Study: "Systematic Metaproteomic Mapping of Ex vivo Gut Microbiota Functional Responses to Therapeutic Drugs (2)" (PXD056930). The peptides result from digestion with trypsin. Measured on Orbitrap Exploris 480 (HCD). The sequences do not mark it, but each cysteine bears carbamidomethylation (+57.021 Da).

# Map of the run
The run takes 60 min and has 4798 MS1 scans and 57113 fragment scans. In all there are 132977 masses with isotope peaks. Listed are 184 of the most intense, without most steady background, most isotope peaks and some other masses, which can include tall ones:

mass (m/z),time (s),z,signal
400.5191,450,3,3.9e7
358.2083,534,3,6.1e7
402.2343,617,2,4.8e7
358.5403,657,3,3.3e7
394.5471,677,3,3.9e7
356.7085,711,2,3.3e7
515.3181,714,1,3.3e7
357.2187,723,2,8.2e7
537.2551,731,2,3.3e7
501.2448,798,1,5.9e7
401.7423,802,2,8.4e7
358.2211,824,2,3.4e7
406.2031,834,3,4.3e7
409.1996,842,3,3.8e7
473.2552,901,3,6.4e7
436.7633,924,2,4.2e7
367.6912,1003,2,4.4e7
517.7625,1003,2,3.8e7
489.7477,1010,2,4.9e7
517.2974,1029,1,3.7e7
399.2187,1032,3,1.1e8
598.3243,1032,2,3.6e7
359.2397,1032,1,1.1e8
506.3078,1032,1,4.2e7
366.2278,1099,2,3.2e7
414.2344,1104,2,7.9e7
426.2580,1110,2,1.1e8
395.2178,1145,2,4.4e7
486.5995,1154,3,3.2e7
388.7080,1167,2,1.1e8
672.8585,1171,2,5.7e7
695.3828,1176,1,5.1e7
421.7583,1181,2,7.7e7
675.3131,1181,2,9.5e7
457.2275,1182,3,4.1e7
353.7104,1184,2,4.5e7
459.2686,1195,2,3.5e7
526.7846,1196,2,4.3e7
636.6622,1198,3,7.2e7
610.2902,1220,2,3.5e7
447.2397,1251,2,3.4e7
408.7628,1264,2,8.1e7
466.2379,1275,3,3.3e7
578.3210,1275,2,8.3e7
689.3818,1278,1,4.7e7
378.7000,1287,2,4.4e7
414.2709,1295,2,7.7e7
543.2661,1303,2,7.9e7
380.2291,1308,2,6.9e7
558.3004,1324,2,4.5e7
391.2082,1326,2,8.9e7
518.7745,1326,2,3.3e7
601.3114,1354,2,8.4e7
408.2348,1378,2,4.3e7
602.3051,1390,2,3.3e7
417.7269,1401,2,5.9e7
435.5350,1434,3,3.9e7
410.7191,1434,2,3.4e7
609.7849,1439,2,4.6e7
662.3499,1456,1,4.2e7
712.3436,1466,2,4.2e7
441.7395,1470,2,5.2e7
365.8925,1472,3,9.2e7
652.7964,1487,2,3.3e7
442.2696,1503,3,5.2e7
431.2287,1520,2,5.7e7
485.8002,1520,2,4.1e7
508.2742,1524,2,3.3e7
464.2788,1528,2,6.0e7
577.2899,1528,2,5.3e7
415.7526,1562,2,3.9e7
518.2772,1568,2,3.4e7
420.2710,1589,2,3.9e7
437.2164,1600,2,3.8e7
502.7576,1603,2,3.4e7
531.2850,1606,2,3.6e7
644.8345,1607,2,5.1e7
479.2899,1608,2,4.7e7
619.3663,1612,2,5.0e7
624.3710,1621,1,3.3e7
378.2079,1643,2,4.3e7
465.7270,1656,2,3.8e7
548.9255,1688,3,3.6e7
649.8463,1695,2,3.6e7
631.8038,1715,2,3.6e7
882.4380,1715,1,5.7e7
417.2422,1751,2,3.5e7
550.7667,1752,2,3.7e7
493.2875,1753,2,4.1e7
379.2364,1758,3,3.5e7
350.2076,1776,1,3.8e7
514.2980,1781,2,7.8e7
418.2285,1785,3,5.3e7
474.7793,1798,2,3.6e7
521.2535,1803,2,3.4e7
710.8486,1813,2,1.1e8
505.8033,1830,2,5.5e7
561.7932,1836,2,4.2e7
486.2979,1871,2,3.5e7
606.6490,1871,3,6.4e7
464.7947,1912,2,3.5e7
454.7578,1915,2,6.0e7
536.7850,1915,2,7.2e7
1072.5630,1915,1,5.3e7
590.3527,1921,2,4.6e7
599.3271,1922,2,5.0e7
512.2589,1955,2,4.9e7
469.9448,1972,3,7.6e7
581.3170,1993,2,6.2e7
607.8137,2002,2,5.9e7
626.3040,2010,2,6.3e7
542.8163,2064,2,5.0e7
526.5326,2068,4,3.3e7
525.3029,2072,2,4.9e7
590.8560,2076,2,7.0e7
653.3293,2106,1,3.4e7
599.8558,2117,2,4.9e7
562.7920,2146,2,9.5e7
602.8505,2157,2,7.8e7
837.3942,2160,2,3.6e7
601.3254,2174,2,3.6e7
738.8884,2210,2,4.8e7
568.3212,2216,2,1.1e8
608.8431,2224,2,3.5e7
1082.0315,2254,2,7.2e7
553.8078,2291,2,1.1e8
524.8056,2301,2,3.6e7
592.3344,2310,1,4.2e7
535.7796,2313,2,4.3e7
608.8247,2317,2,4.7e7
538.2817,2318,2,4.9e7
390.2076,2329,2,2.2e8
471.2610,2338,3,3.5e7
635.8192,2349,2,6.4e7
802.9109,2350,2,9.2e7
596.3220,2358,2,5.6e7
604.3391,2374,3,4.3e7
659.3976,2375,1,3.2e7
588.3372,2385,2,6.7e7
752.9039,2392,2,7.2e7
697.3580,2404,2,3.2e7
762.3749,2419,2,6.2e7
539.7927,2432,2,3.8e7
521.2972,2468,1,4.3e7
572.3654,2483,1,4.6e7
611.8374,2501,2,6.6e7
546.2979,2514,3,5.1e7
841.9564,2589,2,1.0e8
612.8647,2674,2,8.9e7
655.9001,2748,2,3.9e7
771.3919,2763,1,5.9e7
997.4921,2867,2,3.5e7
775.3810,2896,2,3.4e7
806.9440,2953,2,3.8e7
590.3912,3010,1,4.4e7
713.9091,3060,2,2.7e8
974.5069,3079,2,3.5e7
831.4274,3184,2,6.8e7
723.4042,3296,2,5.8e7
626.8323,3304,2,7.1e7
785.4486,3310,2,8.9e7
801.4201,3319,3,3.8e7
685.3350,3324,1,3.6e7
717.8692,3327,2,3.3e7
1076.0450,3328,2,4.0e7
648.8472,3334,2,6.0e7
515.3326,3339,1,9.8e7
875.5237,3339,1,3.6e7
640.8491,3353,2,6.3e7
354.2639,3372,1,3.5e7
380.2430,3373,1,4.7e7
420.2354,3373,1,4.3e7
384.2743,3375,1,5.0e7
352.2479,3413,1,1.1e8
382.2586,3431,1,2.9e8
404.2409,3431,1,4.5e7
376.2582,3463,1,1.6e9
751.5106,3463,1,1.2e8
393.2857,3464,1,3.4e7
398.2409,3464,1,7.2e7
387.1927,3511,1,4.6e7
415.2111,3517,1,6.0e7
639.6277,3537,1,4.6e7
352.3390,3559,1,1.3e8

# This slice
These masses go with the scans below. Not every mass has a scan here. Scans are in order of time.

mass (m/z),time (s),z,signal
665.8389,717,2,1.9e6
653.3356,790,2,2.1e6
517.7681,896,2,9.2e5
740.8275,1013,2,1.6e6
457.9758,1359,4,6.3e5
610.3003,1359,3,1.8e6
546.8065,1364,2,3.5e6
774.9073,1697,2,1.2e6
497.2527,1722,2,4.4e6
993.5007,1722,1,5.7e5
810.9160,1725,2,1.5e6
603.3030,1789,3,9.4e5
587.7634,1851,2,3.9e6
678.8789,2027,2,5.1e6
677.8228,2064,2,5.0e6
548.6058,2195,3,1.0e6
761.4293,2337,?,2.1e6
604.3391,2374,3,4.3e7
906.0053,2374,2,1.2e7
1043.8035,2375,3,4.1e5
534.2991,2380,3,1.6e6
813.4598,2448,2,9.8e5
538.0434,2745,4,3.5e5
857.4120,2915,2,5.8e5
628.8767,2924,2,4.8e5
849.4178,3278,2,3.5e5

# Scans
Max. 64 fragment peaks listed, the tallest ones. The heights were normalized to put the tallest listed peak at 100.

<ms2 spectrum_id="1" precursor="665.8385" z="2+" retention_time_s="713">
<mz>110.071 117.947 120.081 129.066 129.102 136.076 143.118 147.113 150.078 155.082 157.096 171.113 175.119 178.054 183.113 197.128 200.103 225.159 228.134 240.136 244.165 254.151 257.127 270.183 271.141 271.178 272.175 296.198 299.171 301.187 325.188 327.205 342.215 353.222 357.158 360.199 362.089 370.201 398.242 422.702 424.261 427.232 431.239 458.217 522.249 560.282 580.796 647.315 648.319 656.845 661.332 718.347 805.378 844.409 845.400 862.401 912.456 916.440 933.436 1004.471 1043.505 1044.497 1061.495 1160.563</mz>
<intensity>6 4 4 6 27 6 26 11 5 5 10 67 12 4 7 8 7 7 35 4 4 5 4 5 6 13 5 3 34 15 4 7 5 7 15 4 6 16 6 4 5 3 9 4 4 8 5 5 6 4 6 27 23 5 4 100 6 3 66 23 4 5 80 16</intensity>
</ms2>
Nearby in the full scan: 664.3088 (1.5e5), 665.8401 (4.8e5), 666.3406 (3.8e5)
Proposed peptide: VAVGAAGSGTEANAR
Reliability: 99%
Lower-ranked matches: n/a
Interpreted peaks: [(862.401, "y(9)"), (1061.495, "y(12)"), (171.113, "b(2)"), (933.436, "y(10)"), (228.134, "int. AVG"), (299.171, "int. AVGA"), (718.347, "y(7)"), (129.102, "int. VG-CO"), (143.118, "a(2)"), (1004.471, "y(11)"), (805.378, "y(8)"), (1160.563, "y(13)"), (175.119, "y(1)"), (157.096, "int. VG"), (431.239, "y(4)"), (560.282, "y(5)"), (200.103, "int. GAA"), (327.205, "b(4)"), (661.332, "y(6)"), (129.066, "int. GA"), (398.242, "b(5)"), (270.183, "b(3)"), (422.702, "y(9)-H2O++"), (257.127, "int. ANA"), (522.249, "y(12)-H2O++"), (360.199, "y(3)"), (458.217, "y(10)-H2O++")]

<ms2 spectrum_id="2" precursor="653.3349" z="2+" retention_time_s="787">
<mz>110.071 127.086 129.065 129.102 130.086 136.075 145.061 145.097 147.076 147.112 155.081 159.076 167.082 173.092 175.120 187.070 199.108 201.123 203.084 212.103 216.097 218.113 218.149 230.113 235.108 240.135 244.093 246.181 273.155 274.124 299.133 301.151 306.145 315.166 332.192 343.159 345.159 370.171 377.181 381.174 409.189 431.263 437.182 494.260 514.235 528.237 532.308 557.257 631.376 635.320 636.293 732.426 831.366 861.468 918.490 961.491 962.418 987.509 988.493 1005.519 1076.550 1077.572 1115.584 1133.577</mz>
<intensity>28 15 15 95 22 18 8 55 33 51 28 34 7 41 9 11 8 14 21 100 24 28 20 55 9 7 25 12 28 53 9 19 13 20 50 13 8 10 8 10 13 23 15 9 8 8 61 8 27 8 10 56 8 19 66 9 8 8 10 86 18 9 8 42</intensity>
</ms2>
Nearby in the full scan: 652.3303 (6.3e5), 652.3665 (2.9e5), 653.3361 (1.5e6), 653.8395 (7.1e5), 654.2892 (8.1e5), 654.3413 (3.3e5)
Proposed peptide: ATGASGETVTVNAK
Reliability: 99%
Lower-ranked matches: n/a
Interpreted peaks: [(212.103, "b(3)-H2O"), (129.102, "y(1)-H2O"), (1005.519, "y(10)"), (918.490, "y(9)"), (532.308, "y(5)"), (732.426, "y(7)"), (230.113, "b(3)"), (145.097, "a(2)"), (147.112, "y(1)"), (332.192, "y(3)"), (1133.577, "y(12)"), (173.092, "b(2)"), (159.076, "int. TG"), (273.155, "a(4)"), (155.081, "b(2)-H2O"), (631.376, "y(6)"), (216.097, "int. GAS"), (431.263, "y(4)"), (130.086, "y(1)-NH3"), (218.149, "y(2)"), (315.166, "y(3)-NH3"), (301.151, "b(4)"), (861.468, "y(8)"), (1076.550, "y(11)"), (129.065, "int. GA"), (201.123, "y(2)-NH3"), (187.070, "int. GE"), (988.493, "y(10)-NH3"), (370.171, "b(5)-H2O"), (494.260, "y(10)-H2O++"), (987.509, "y(10)-H2O"), (145.061, "int. SG")]

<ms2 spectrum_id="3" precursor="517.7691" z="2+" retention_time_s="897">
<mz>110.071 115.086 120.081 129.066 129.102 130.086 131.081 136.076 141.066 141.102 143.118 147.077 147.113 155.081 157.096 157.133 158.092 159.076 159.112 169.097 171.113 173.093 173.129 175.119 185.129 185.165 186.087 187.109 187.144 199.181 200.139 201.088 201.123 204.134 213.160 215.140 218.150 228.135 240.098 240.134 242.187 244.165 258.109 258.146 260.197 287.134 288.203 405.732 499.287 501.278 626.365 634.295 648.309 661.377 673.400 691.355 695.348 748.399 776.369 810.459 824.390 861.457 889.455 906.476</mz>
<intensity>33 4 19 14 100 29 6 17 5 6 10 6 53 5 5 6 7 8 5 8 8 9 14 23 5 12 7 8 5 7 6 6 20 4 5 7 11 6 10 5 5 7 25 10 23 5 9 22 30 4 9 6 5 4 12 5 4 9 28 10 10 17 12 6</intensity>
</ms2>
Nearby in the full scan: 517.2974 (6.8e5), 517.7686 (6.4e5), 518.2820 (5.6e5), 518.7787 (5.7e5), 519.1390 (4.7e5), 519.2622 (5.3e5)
Proposed peptide: GAGTSAQLMAK
Reliability: 99%
Lower-ranked matches: n/a
Interpreted peaks: [(129.102, "y(1)-H2O"), (147.113, "y(1)"), (130.086, "y(1)-NH3"), (201.123, "y(2)-NH3"), (129.066, "b(2)"), (889.455, "y(9)-NH3"), (218.150, "y(2)"), (748.399, "y(7)"), (186.087, "b(3)"), (158.092, "a(3)"), (906.476, "y(9)"), (200.139, "y(2)-H2O"), (287.134, "b(4)"), (661.377, "y(6)")]

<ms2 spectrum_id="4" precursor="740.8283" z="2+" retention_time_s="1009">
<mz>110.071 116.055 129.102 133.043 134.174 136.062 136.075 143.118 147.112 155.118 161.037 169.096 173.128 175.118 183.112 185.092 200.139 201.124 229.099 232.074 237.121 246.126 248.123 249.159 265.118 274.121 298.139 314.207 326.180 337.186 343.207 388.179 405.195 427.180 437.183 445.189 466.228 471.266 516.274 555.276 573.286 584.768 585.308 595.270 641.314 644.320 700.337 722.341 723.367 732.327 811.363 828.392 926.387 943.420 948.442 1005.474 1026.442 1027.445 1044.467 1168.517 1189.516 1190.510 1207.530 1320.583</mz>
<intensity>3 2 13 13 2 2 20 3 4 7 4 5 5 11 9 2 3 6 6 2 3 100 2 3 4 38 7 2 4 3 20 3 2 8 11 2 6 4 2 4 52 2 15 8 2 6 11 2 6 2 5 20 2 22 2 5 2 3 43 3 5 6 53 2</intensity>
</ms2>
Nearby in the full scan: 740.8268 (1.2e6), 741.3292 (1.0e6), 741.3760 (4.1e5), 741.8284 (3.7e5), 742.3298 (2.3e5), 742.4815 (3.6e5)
Proposed peptide: CLYTDQDNQPAR
Reliability: 99%
Lower-ranked matches: n/a
Interpreted peaks: [(246.126, "a(2)"), (1207.530, "y(10)"), (1044.467, "y(9)"), (274.121, "b(2)"), (943.420, "y(8)"), (828.392, "y(7)"), (343.207, "y(3)"), (136.075, "Imm-Y"), (585.308, "y(5)"), (133.043, "a(1)"), (175.118, "y(1)"), (437.183, "b(3)"), (700.337, "y(6)"), (595.270, "y(10)-H2O++"), (1190.510, "y(10)-NH3"), (169.096, "int. PA"), (811.363, "y(7)-NH3"), (1189.516, "y(10)-H2O"), (265.118, "int. YT"), (326.180, "y(3)-NH3"), (471.266, "y(4)"), (1027.445, "y(9)-NH3"), (237.121, "int. YT-CO"), (926.387, "y(8)-NH3")]

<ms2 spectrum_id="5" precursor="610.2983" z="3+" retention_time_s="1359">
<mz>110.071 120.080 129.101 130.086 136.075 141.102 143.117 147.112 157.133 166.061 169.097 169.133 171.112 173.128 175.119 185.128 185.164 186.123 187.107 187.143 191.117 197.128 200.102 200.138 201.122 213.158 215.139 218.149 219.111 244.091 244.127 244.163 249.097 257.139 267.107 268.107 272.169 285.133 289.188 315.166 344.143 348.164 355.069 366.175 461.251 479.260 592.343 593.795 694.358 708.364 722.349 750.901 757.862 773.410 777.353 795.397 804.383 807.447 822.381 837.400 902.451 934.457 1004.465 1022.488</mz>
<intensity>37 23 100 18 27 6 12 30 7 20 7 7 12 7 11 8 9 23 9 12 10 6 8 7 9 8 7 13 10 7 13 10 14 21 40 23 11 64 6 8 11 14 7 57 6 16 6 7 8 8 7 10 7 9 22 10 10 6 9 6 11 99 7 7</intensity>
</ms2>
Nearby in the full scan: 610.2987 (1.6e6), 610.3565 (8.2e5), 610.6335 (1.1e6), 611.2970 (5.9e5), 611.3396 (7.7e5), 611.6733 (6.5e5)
Proposed peptide: GKEAAADFHEAENVAAAK
Reliability: 99%
Lower-ranked matches: n/a
Interpreted peaks: [(129.101, "y(1)-H2O"), (110.071, "Imm-H"), (147.112, "y(1)"), (186.123, "b(2)"), (120.080, "Imm-F"), (130.086, "y(1)-NH3"), (218.149, "y(2)"), (902.451, "y(9)"), (773.410, "y(8)"), (201.122, "y(2)-NH3"), (822.381, "y(16)++"), (315.166, "b(3)"), (169.097, "b(2)-NH3"), (200.138, "y(2)-H2O"), (1022.488, "y(10)-NH3"), (593.795, "y(11)++"), (757.862, "y(15)++"), (722.349, "y(14)++"), (289.188, "y(3)")]

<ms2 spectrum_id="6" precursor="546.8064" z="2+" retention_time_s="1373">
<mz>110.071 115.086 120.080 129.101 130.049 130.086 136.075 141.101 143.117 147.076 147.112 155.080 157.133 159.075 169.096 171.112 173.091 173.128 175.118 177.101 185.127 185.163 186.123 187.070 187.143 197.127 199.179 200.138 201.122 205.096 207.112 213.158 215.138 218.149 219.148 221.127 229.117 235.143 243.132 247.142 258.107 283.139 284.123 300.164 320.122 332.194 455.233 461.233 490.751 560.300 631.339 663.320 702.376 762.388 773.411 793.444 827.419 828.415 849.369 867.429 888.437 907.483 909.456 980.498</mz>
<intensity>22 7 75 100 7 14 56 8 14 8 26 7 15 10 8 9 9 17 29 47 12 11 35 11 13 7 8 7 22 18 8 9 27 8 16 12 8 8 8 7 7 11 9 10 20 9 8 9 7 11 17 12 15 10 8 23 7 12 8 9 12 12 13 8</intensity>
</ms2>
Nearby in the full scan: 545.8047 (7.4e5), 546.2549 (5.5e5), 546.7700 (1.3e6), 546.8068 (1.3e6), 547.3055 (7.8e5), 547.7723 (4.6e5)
Proposed peptide: GKNPFTLTSK
Reliability: 50%
Lower-ranked matches: n/a
Interpreted peaks: [(129.101, "y(1)-H2O"), (120.080, "Imm-F"), (186.123, "b(2)"), (147.112, "y(1)"), (793.444, "y(7)"), (130.086, "y(1)-NH3"), (907.483, "y(8)"), (283.139, "b(3)-NH3"), (300.164, "b(3)"), (169.096, "b(2)-NH3")]

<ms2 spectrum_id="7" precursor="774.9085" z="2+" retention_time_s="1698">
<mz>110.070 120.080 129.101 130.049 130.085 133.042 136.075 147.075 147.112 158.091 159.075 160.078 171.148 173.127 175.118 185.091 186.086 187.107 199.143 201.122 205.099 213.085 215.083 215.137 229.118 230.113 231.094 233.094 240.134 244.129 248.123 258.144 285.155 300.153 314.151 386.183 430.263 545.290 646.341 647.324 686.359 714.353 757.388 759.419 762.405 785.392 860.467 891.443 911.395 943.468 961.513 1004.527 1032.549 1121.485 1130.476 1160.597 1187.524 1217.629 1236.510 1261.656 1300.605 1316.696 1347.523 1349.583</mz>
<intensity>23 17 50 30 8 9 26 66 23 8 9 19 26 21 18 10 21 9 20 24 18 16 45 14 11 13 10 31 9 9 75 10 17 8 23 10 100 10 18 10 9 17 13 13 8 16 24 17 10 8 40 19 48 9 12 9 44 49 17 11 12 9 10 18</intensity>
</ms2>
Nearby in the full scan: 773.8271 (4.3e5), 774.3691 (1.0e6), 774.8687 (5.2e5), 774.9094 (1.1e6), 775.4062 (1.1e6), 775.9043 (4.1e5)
Proposed peptide: NATGSIIESSLDKGR with an M+1 precursor
Reliability: 80%
Lower-ranked matches: n/a
Interpreted peaks: [(186.086, "b(2)"), (1004.527, "y(9)"), (175.118, "y(1)"), (891.443, "y(8)"), (1261.656, "y(12)"), (158.091, "a(2)"), (762.405, "y(7)")]

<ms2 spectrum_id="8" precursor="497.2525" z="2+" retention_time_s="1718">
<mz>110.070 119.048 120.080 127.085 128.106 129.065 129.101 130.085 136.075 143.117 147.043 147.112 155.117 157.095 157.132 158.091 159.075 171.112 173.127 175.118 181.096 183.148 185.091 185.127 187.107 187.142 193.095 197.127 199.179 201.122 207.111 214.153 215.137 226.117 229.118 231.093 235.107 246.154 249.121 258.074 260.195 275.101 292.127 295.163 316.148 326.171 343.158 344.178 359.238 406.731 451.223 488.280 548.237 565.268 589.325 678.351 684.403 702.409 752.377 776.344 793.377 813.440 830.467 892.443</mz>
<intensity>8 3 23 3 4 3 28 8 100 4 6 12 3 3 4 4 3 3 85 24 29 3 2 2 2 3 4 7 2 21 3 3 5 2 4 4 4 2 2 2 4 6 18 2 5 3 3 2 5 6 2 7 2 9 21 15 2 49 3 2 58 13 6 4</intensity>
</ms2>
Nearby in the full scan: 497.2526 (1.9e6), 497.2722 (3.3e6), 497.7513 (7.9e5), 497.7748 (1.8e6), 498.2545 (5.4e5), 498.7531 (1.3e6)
Proposed peptide: TVDLNFER
Reliability: 99%
Lower-ranked matches: n/a
Interpreted peaks: [(173.127, "a(2)"), (793.377, "y(6)"), (175.118, "y(1)"), (120.080, "Imm-F"), (201.122, "b(2)"), (678.351, "y(5)"), (565.268, "y(4)"), (316.148, "b(3)"), (158.091, "y(1)-NH3"), (892.443, "y(7)"), (343.158, "int. DLN"), (776.344, "y(6)-NH3"), (548.237, "y(4)-NH3"), (451.223, "y(3)")]

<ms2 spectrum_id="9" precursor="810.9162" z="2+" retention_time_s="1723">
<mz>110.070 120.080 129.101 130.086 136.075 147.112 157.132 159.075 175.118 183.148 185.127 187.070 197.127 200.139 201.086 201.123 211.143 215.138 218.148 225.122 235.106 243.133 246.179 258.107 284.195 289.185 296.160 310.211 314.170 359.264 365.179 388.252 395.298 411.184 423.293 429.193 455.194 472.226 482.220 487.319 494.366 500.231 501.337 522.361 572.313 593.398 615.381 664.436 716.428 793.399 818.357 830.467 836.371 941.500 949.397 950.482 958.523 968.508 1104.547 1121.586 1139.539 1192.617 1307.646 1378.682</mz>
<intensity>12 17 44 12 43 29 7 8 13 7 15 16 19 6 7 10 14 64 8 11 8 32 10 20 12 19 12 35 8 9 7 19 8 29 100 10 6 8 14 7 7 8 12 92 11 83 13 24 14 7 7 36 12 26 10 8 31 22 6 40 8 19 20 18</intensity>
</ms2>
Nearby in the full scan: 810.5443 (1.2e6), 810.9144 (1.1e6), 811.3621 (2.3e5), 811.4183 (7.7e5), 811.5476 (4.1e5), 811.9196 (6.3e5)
Proposed peptide: ELADAYQNTGAQLVK
Reliability: 99%
Lower-ranked matches: n/a
Interpreted peaks: [(215.138, "a(2)"), (129.101, "y(1)-H2O"), (136.075, "Imm-Y"), (1121.586, "y(10)"), (830.467, "y(8)"), (243.133, "b(2)"), (958.523, "y(9)"), (147.112, "y(1)"), (411.184, "b(4)-H2O"), (941.500, "y(9)-NH3"), (1307.646, "y(12)"), (258.107, "int. ADA"), (1192.617, "y(11)"), (1378.682, "y(13)"), (187.070, "int. AD"), (185.127, "int. LA"), (716.428, "y(7)"), (482.220, "b(5)-H2O"), (615.381, "y(6)"), (130.086, "y(1)-NH3"), (296.160, "b(3)-H2O"), (225.122, "b(2)-H2O"), (429.193, "b(4)"), (246.179, "y(2)"), (359.264, "y(3)"), (500.231, "b(5)"), (314.170, "b(3)"), (159.075, "int. TG"), (235.106, "int. AY"), (487.319, "y(4)"), (157.132, "int. LA-CO"), (1104.547, "y(10)-NH3")]

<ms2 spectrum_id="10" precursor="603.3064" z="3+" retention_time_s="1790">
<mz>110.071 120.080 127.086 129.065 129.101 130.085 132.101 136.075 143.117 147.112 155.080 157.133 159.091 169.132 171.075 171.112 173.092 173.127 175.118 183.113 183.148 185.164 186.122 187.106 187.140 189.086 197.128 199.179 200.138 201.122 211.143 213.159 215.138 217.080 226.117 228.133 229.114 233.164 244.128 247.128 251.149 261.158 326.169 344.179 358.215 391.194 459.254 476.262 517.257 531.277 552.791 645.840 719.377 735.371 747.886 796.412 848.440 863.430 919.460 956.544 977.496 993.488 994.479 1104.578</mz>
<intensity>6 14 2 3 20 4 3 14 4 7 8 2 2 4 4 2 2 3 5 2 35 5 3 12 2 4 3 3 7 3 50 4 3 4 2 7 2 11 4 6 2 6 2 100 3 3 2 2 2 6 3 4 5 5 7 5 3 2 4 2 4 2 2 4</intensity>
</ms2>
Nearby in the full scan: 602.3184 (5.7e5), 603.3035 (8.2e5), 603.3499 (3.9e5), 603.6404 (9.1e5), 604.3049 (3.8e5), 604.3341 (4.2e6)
Proposed peptide: TDPGFSVGKAEDKMGIR
Reliability: 90%
Lower-ranked matches: n/a
Interpreted peaks: [(120.080, "Imm-F"), (747.886, "y(14)++"), (531.277, "y(15)+++"), (796.412, "y(15)++"), (175.118, "y(1)"), (719.377, "y(6)"), (217.080, "b(2)"), (919.460, "y(8)"), (645.840, "y(12)++"), (189.086, "a(2)"), (1104.578, "y(10)"), (552.791, "y(10)++"), (476.262, "y(4)")]

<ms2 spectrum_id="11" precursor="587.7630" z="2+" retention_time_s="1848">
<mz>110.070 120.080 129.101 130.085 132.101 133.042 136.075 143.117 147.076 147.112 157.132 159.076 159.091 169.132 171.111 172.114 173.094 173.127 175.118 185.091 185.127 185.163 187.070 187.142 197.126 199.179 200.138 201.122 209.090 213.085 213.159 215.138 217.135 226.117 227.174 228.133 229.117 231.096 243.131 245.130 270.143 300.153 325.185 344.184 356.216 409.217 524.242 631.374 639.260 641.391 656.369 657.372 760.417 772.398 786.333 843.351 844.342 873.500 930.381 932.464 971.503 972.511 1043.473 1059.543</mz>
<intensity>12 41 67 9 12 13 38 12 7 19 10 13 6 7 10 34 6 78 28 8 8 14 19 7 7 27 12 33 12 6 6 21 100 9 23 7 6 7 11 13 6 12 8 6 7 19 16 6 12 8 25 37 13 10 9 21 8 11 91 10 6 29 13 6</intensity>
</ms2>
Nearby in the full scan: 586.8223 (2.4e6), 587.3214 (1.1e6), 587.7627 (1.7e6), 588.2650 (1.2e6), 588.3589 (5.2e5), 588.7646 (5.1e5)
Proposed peptide: MLSGFDDSFR
Reliability: 75%
Lower-ranked matches: MLSGFDDAYR, 10%
Interpreted peaks, assuming the first: [(217.135, "a(2)"), (930.381, "y(8)"), (120.080, "Imm-F"), (175.118, "y(1)"), (843.351, "y(7)"), (409.217, "y(3)"), (524.242, "y(4)"), (1043.473, "y(9)"), (245.130, "b(2)"), (639.260, "y(5)"), (786.333, "y(6)")]

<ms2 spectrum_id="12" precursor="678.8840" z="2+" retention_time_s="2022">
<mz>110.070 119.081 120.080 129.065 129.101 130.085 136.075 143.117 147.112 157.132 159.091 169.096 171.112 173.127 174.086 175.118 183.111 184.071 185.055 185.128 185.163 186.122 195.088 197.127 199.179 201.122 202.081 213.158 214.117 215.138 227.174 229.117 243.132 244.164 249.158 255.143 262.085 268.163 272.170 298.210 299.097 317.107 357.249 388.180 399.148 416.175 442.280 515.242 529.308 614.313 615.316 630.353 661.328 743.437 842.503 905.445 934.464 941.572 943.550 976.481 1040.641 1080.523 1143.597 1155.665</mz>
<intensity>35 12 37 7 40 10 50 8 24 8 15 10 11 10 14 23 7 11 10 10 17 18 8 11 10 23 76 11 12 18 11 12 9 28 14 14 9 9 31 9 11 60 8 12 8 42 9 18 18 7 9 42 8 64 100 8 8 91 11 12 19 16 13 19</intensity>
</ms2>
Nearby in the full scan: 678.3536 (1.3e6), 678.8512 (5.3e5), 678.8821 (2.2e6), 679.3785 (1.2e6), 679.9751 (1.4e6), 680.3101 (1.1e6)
Proposed peptide: NSDVVVITSGIPR
Reliability: 90%
Lower-ranked matches: n/a
Interpreted peaks: [(842.503, "y(8)"), (941.572, "y(9)"), (202.081, "b(2)"), (743.437, "y(7)"), (317.107, "b(3)"), (630.353, "y(6)"), (416.175, "b(4)"), (272.170, "y(2)"), (175.118, "y(1)"), (1040.641, "y(10)"), (1155.665, "y(11)"), (215.138, "int. IT"), (515.242, "b(5)"), (529.308, "y(5)"), (185.163, "int. VI-CO"), (255.143, "y(2)-NH3"), (174.086, "a(2)"), (388.180, "a(4)"), (171.112, "int. GI"), (197.127, "int. IT-H2O"), (299.097, "b(3)-H2O"), (184.071, "b(2)-H2O"), (213.158, "int. VI"), (185.055, "b(2)-NH3"), (268.163, "int. GIP"), (298.210, "int. VVV"), (143.117, "int. GI-CO"), (399.148, "b(4)-NH3"), (614.313, "b(6)")]

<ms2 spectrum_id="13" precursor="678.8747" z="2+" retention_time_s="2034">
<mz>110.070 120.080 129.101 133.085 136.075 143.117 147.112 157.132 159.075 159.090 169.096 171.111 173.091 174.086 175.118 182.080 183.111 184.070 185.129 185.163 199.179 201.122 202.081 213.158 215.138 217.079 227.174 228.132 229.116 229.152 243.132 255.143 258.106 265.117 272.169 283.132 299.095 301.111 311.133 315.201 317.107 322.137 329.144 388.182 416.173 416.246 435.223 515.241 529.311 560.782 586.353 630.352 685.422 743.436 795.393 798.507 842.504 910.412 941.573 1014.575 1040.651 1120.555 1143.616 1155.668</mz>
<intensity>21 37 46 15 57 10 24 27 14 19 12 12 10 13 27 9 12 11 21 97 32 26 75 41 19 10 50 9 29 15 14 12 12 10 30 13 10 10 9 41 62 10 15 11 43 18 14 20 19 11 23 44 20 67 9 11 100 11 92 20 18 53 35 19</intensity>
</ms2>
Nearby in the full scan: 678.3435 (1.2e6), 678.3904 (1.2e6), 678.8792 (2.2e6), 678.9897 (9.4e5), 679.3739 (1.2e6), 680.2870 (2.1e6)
The same precursor as scan 12 and at about the same time. The peaks in common include that scan's y(2), y(5), y(6), y(7), y(8), y(9), y(10) and y(11).
Proposed peptide: NSDVVVITSGIPR
Reliability: 99%
Lower-ranked matches: n/a
Interpreted peaks: [(842.504, "y(8)"), (941.573, "y(9)"), (202.081, "b(2)"), (743.436, "y(7)"), (317.107, "b(3)"), (630.352, "y(6)"), (416.173, "b(4)"), (272.169, "y(2)"), (175.118, "y(1)"), (515.241, "b(5)"), (1155.668, "y(11)"), (529.311, "y(5)"), (1040.651, "y(10)"), (174.086, "a(2)"), (255.143, "y(2)-NH3"), (388.182, "a(4)"), (184.070, "b(2)-H2O"), (299.095, "b(3)-H2O")]

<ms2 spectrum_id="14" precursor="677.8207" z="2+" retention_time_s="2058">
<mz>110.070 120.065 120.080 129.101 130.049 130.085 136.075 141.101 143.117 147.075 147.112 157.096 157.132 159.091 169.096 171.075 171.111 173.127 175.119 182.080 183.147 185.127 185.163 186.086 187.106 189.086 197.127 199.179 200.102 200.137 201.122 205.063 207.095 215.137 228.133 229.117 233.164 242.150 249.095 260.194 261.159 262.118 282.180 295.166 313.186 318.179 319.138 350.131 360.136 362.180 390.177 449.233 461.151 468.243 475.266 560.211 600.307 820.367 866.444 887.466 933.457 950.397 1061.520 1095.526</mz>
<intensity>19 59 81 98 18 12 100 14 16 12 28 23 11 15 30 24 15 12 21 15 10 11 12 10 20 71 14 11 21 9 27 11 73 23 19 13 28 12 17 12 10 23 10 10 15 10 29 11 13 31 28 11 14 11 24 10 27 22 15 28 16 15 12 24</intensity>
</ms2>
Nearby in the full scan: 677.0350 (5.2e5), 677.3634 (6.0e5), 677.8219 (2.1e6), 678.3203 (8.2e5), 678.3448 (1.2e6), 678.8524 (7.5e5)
Proposed peptide: GVLGYTEDDVVST
Reliability: 55%
Lower-ranked matches: n/a
Interpreted peaks: [(136.075, "Imm-Y"), (129.101, "a(2)"), (207.095, "y(2)"), (189.086, "y(2)-H2O"), (120.065, "y(1)"), (157.096, "b(2)"), (950.397, "b(9)"), (461.151, "int. TEDD")]

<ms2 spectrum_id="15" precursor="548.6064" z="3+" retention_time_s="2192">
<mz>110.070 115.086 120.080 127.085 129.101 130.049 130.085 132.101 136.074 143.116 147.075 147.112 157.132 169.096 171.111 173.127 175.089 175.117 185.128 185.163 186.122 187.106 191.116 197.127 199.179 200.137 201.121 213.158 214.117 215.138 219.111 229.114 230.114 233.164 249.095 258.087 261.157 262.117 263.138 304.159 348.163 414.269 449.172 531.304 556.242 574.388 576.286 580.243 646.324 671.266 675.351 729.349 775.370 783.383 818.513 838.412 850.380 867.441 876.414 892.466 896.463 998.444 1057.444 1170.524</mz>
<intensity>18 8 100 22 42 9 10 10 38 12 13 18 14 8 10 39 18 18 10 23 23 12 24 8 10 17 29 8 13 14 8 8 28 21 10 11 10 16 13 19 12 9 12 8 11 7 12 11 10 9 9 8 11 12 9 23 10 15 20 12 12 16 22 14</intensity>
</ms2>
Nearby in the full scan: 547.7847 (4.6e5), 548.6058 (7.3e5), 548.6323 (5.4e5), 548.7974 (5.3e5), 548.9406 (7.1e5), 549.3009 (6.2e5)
Proposed peptide: IFNVLGETVDHDER
Reliability: 99%
Lower-ranked matches: n/a
Interpreted peaks: [(120.080, "Imm-F"), (1057.444, "y(9)"), (233.164, "a(2)"), (304.159, "y(2)"), (110.070, "Imm-H"), (175.117, "y(1)"), (1170.524, "y(10)"), (556.242, "y(4)"), (261.157, "b(2)"), (671.266, "y(5)")]

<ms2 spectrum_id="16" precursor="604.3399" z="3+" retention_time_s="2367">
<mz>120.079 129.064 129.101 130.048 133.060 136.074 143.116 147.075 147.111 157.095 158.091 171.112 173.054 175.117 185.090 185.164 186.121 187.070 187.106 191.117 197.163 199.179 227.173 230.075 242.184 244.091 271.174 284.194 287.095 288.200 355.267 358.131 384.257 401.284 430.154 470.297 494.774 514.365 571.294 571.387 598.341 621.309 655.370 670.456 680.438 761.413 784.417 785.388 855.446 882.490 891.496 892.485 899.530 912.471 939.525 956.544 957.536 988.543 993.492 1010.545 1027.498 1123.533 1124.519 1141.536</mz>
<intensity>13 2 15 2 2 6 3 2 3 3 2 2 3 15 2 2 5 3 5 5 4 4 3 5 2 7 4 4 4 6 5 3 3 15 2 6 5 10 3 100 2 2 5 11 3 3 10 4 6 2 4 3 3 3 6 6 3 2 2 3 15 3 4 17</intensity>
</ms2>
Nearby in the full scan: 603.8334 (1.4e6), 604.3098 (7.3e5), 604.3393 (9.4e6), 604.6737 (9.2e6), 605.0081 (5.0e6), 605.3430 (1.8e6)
Proposed peptide: KLLDQGEAGDNVGLLLR
Reliability: 99%
Lower-ranked matches: n/a
Interpreted peaks: [(571.387, "y(5)"), (1141.536, "b(11)"), (401.284, "y(3)"), (129.101, "int. VG-CO"), (175.117, "y(1)"), (1027.498, "b(10)"), (670.456, "y(6)"), (784.417, "b(7)"), (514.365, "y(4)"), (244.091, "int. DQ"), (855.446, "b(8)"), (288.200, "y(2)"), (939.525, "y(9)-NH3"), (470.297, "b(4)"), (956.544, "y(9)"), (655.370, "b(6)"), (355.267, "b(3)"), (230.075, "int. DN"), (271.174, "y(2)-NH3"), (287.095, "int. GDN"), (284.194, "int. GLL"), (199.179, "int. LL-CO"), (1124.519, "b(11)-NH3"), (1010.545, "y(10)-NH3"), (187.070, "int. GE"), (899.530, "y(8)"), (173.054, "int. GD"), (1123.533, "b(11)-H2O"), (912.471, "b(9)"), (157.095, "int. VG"), (143.116, "int. GL-CO"), (227.173, "int. LL"), (358.131, "int. AGDN"), (384.257, "y(3)-NH3"), (242.184, "b(2)"), (430.154, "int. DQGE"), (171.112, "int. GL"), (158.091, "y(1)-NH3"), (882.490, "y(8)-NH3"), (129.064, "int. AG")]

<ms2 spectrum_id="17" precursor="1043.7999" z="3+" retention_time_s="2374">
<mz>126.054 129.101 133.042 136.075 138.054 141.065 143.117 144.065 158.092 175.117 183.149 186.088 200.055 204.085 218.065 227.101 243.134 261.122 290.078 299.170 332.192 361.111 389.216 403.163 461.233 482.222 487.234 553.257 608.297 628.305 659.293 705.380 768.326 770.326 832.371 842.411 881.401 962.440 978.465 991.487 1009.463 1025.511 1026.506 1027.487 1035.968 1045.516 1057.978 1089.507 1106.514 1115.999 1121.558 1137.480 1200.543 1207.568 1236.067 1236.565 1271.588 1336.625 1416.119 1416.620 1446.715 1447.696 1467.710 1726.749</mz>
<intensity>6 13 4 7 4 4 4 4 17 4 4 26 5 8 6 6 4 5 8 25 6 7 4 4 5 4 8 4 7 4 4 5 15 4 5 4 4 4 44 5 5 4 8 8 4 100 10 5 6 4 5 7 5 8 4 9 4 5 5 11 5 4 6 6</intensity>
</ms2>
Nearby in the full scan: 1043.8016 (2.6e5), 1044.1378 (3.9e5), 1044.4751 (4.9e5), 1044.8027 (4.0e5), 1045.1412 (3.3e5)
Proposed peptide: NAICEAAGLDPYKTCEETQPICFENAK
Reliability: 99%
Lower-ranked matches: n/a
Interpreted peaks: [(978.465, "y(8)"), (186.088, "b(2)"), (299.170, "b(3)"), (158.092, "a(2)"), (768.326, "y(6)"), (129.101, "y(1)-H2O"), (1416.620, "y(24)++ isotope"), (1057.978, "y(17)++"), (1236.565, "y(21)++ isotope"), (290.078, "int. CE"), (1207.568, "y(10)"), (136.075, "Imm-Y"), (608.297, "y(5)"), (1106.514, "y(9)"), (332.192, "y(3)"), (1726.749, "y(14)"), (1336.625, "y(11)"), (1416.119, "y(24)++"), (1089.507, "y(9)-NH3"), (461.233, "y(4)"), (1009.463, "y(16)++"), (261.122, "int. PY"), (1200.543, "y(20)++"), (770.326, "b(8)-NH3"), (1271.588, "y(22)++"), (389.216, "int. PYK"), (1236.067, "y(21)++"), (881.401, "y(7)"), (1115.999, "b(20)-H2O++"), (659.293, "b(6)"), (403.163, "int. ICE"), (133.042, "Imm-C(cam)")]

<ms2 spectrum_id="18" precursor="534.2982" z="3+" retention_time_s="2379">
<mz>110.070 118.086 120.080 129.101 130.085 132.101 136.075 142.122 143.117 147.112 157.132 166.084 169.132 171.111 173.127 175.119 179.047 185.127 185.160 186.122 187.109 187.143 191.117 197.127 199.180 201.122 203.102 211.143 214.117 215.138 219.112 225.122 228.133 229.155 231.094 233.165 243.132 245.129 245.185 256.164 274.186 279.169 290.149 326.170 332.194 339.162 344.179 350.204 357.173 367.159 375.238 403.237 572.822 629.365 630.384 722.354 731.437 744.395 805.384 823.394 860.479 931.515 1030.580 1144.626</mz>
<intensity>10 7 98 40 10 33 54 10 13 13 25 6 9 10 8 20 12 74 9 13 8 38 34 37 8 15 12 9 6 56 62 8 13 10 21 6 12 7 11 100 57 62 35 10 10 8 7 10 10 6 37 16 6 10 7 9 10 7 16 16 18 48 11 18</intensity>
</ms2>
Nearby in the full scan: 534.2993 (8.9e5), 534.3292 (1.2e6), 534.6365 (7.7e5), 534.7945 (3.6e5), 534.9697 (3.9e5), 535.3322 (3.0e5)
Proposed peptide: ITEINVAETLKDVR
Reliability: 90%
Lower-ranked matches: n/a
Interpreted peaks: [(274.186, "y(2)"), (215.138, "b(2)"), (931.515, "y(8)"), (187.143, "a(2)"), (197.127, "b(2)-H2O"), (175.119, "y(1)"), (860.479, "y(7)"), (1144.626, "y(10)"), (1030.580, "y(9)"), (326.170, "b(3)-H2O"), (731.437, "y(6)"), (357.173, "int. EIN"), (339.162, "int. EIN-H2O"), (344.179, "b(3)"), (744.395, "y(13)++"), (630.384, "y(5)"), (572.822, "y(10)++")]

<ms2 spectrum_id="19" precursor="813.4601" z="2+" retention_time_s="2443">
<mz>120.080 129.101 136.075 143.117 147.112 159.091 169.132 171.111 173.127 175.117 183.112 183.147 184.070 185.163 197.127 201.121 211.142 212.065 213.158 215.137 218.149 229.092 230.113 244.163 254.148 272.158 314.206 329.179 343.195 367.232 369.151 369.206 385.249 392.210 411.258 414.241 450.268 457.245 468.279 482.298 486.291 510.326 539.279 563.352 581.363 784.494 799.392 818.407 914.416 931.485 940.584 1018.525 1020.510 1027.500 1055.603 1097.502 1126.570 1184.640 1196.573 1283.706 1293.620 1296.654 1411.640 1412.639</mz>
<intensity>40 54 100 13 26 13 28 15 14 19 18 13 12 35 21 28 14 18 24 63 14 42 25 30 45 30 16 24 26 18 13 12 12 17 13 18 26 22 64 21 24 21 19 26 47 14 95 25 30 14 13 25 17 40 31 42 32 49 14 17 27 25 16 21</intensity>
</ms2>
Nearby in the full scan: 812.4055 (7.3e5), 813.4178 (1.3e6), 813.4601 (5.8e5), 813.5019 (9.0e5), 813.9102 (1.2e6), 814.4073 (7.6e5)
Proposed peptide: ISAAVEN[Deamidated]GVLSVQLPK
Reliability: 99%
Lower-ranked matches: n/a
Interpreted peaks: [(468.279, "y(4)-NH3"), (129.101, "y(1)-H2O"), (1184.640, "y(11)"), (254.148, "b(3)-H2O"), (1055.603, "y(10)"), (272.158, "b(3)"), (244.163, "y(2)"), (201.121, "b(2)"), (147.112, "y(1)"), (343.195, "b(4)"), (230.113, "int. SAA"), (329.179, "int. SAAV"), (183.112, "b(2)-H2O"), (1283.706, "y(12)"), (784.494, "y(7)"), (173.127, "a(2)"), (940.584, "y(9)")]

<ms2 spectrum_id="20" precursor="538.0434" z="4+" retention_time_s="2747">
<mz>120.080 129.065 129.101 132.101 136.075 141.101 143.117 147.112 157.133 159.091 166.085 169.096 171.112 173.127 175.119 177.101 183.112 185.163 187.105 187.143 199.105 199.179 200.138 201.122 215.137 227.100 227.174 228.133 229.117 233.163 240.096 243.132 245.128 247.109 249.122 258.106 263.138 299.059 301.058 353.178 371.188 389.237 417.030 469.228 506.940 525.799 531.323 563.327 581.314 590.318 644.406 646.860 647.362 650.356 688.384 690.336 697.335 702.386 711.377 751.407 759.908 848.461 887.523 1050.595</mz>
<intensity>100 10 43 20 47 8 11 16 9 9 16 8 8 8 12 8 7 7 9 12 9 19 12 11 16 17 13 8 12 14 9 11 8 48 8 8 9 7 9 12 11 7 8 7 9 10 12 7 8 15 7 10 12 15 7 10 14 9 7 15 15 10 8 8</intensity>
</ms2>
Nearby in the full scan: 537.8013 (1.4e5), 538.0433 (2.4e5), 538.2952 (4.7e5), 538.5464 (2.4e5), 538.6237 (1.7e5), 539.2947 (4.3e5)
Proposed peptide: EQLIFPEIEYDKID[Methyl]KVR
Reliability: 70%
Lower-ranked matches: EQLIFPEIEYDKIDK[Methyl]VR, 20%
Interpreted peaks, assuming the first: [(120.080, "Imm-F"), (136.075, "Imm-Y"), (590.318, "y(9)++"), (759.908, "y(12)++"), (353.178, "b(3)-H2O"), (647.362, "y(10)++ isotope"), (531.323, "y(4)"), (175.119, "y(1)"), (371.188, "b(3)"), (646.860, "y(10)++"), (525.799, "y(8)++"), (702.386, "y(11)-H2O++"), (240.096, "b(2)-H2O"), (506.940, "y(12)+++"), (1050.595, "y(8)"), (258.106, "b(2)"), (581.314, "y(9)-H2O++"), (887.523, "y(7)"), (711.377, "y(11)++"), (644.406, "y(5)"), (469.228, "int. PEIE")]

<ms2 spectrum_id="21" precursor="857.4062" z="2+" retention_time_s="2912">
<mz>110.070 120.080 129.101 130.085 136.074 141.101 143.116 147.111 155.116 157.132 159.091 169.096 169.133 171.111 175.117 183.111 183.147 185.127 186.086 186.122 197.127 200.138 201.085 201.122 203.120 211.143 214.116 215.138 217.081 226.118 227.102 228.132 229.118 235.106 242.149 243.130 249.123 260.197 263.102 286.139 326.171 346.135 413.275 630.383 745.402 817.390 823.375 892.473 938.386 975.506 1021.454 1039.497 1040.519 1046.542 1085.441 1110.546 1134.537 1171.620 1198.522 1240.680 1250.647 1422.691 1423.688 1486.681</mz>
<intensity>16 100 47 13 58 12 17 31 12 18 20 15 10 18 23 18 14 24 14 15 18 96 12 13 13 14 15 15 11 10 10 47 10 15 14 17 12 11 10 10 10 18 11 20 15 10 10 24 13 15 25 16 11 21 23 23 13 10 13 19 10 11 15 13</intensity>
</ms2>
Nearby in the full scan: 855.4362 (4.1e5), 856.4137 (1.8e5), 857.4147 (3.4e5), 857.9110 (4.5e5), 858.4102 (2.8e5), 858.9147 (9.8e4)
Proposed peptide: NLGDGFAM[Oxidation]FDGAELIK
Reliability: 99%
Lower-ranked matches: n/a
Interpreted peaks: [(120.080, "Imm-F"), (200.138, "a(2)"), (129.101, "y(1)-H2O"), (228.132, "b(2)"), (147.111, "y(1)"), (892.473, "y(8)"), (1110.546, "y(10)"), (1046.542, "y(10)-CH4SO"), (630.383, "y(6)"), (1039.497, "y(9)"), (745.402, "y(7)"), (975.506, "y(9)-CH4SO"), (1423.688, "y(14)-CH4SO isotope"), (130.085, "y(1)-NH3"), (1486.681, "y(14)"), (260.197, "y(2)"), (1422.691, "y(14)-CH4SO"), (286.139, "int. LGD")]

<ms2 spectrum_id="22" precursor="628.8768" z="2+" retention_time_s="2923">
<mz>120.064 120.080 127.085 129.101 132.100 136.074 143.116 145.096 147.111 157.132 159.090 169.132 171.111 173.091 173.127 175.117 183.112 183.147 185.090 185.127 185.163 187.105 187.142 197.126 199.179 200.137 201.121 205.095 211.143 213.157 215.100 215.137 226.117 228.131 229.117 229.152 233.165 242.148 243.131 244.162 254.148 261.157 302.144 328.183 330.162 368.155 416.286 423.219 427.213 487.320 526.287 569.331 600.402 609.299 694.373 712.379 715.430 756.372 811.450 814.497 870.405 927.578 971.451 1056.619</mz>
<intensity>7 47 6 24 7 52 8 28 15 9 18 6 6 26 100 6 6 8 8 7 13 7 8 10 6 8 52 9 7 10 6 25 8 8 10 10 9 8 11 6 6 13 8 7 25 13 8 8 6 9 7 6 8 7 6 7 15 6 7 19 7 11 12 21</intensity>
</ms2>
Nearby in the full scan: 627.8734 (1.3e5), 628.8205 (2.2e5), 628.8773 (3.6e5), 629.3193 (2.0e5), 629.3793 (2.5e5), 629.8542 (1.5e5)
Proposed peptide: TVEIVDIAGLVK
Reliability: 99%
Lower-ranked matches: n/a
Interpreted peaks: [(173.127, "a(2)"), (201.121, "b(2)"), (330.162, "b(3)"), (129.101, "y(1)-H2O"), (1056.619, "y(10)"), (814.497, "y(8)"), (715.430, "y(7)"), (147.111, "y(1)"), (927.578, "y(9)"), (229.152, "y(2)-NH3"), (487.320, "y(5)"), (600.402, "y(6)"), (242.148, "int. IAG"), (416.286, "y(4)"), (328.183, "int. IVD"), (183.112, "b(2)-H2O")]

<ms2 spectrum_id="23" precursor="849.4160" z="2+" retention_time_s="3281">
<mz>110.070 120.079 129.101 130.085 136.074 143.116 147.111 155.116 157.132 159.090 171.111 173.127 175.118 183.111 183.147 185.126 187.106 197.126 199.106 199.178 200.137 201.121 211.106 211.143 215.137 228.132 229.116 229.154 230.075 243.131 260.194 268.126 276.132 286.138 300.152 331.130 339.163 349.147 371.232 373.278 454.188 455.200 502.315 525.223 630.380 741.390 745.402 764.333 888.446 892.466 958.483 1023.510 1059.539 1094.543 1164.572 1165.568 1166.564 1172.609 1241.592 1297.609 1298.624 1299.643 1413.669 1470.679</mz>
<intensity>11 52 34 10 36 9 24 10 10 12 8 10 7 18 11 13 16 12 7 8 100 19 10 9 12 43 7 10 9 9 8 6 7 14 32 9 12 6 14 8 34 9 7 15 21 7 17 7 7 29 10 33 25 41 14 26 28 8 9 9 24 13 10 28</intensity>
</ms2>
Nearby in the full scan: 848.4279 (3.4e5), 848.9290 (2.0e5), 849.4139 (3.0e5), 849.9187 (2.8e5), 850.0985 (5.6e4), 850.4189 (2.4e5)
Relative to scan 21, the neutral mass is about 15.98 Da lighter. The peaks in common include that scan's b(2), y(1), y(2), y(6), y(7) and y(8). Moved by the same mass: that scan's y(9) to 1023.510, y(10) to 1094.543, y(14) to 1470.679.
Proposed peptide: NLGDGFAMFDGAELIK
Reliability: 99%
Lower-ranked matches: n/a
Interpreted peaks: [(200.137, "a(2)"), (120.079, "Imm-F"), (228.132, "b(2)"), (1094.543, "y(10)"), (129.101, "y(1)-H2O"), (1023.510, "y(9)"), (892.466, "y(8)"), (1470.679, "y(14)"), (147.111, "y(1)"), (1298.624, "y(12)"), (630.380, "y(6)"), (745.402, "y(7)"), (286.138, "int. LGD"), (215.137, "int. EL-CO"), (211.106, "b(2)-NH3"), (1413.669, "y(13)"), (130.085, "y(1)-NH3"), (243.131, "int. EL"), (1241.592, "y(11)"), (230.075, "int. GDG"), (143.116, "int. LG-CO"), (171.111, "int. LG"), (373.278, "y(3)"), (260.194, "y(2)"), (276.132, "int. GFA"), (502.315, "y(4)"), (268.126, "b(3)-NH3")]

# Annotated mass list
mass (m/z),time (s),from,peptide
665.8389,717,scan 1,VAVGAAGSGTEANAR
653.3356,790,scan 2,ATGASGETVTVNAK
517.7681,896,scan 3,GAGTSAQLMAK
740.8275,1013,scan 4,CLYTDQDNQPAR
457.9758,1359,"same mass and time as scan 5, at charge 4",GKEAAADFHEAENVAAAK
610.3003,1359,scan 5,GKEAAADFHEAENVAAAK
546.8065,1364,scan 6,GKNPFTLTSK (only a guess)
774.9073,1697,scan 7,NATGSIIESSLDKGR with an M+1 precursor (uncertain)
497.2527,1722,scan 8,TVDLNFER
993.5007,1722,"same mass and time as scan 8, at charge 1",TVDLNFER
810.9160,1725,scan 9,ELADAYQNTGAQLVK
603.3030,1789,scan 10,TDPGFSVGKAEDKMGIR
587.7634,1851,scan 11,MLSGFDDSFR (uncertain)
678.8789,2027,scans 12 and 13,NSDVVVITSGIPR
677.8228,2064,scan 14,GVLGYTEDDVVST (uncertain)
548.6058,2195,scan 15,IFNVLGETVDHDER
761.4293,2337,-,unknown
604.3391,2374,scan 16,KLLDQGEAGDNVGLLLR
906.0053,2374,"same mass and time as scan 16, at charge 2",KLLDQGEAGDNVGLLLR
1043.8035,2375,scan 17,NAICEAAGLDPYKTCEETQPICFENAK
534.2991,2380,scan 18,ITEINVAETLKDVR
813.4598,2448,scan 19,ISAAVEN[Deamidated]GVLSVQLPK
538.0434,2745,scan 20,EQLIFPEIEYDKID[Methyl]KVR (site uncertain)
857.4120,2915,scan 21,NLGDGFAM[Oxidation]FDGAELIK
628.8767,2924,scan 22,TVEIVDIAGLVK
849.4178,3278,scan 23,NLGDGFAMFDGAELIK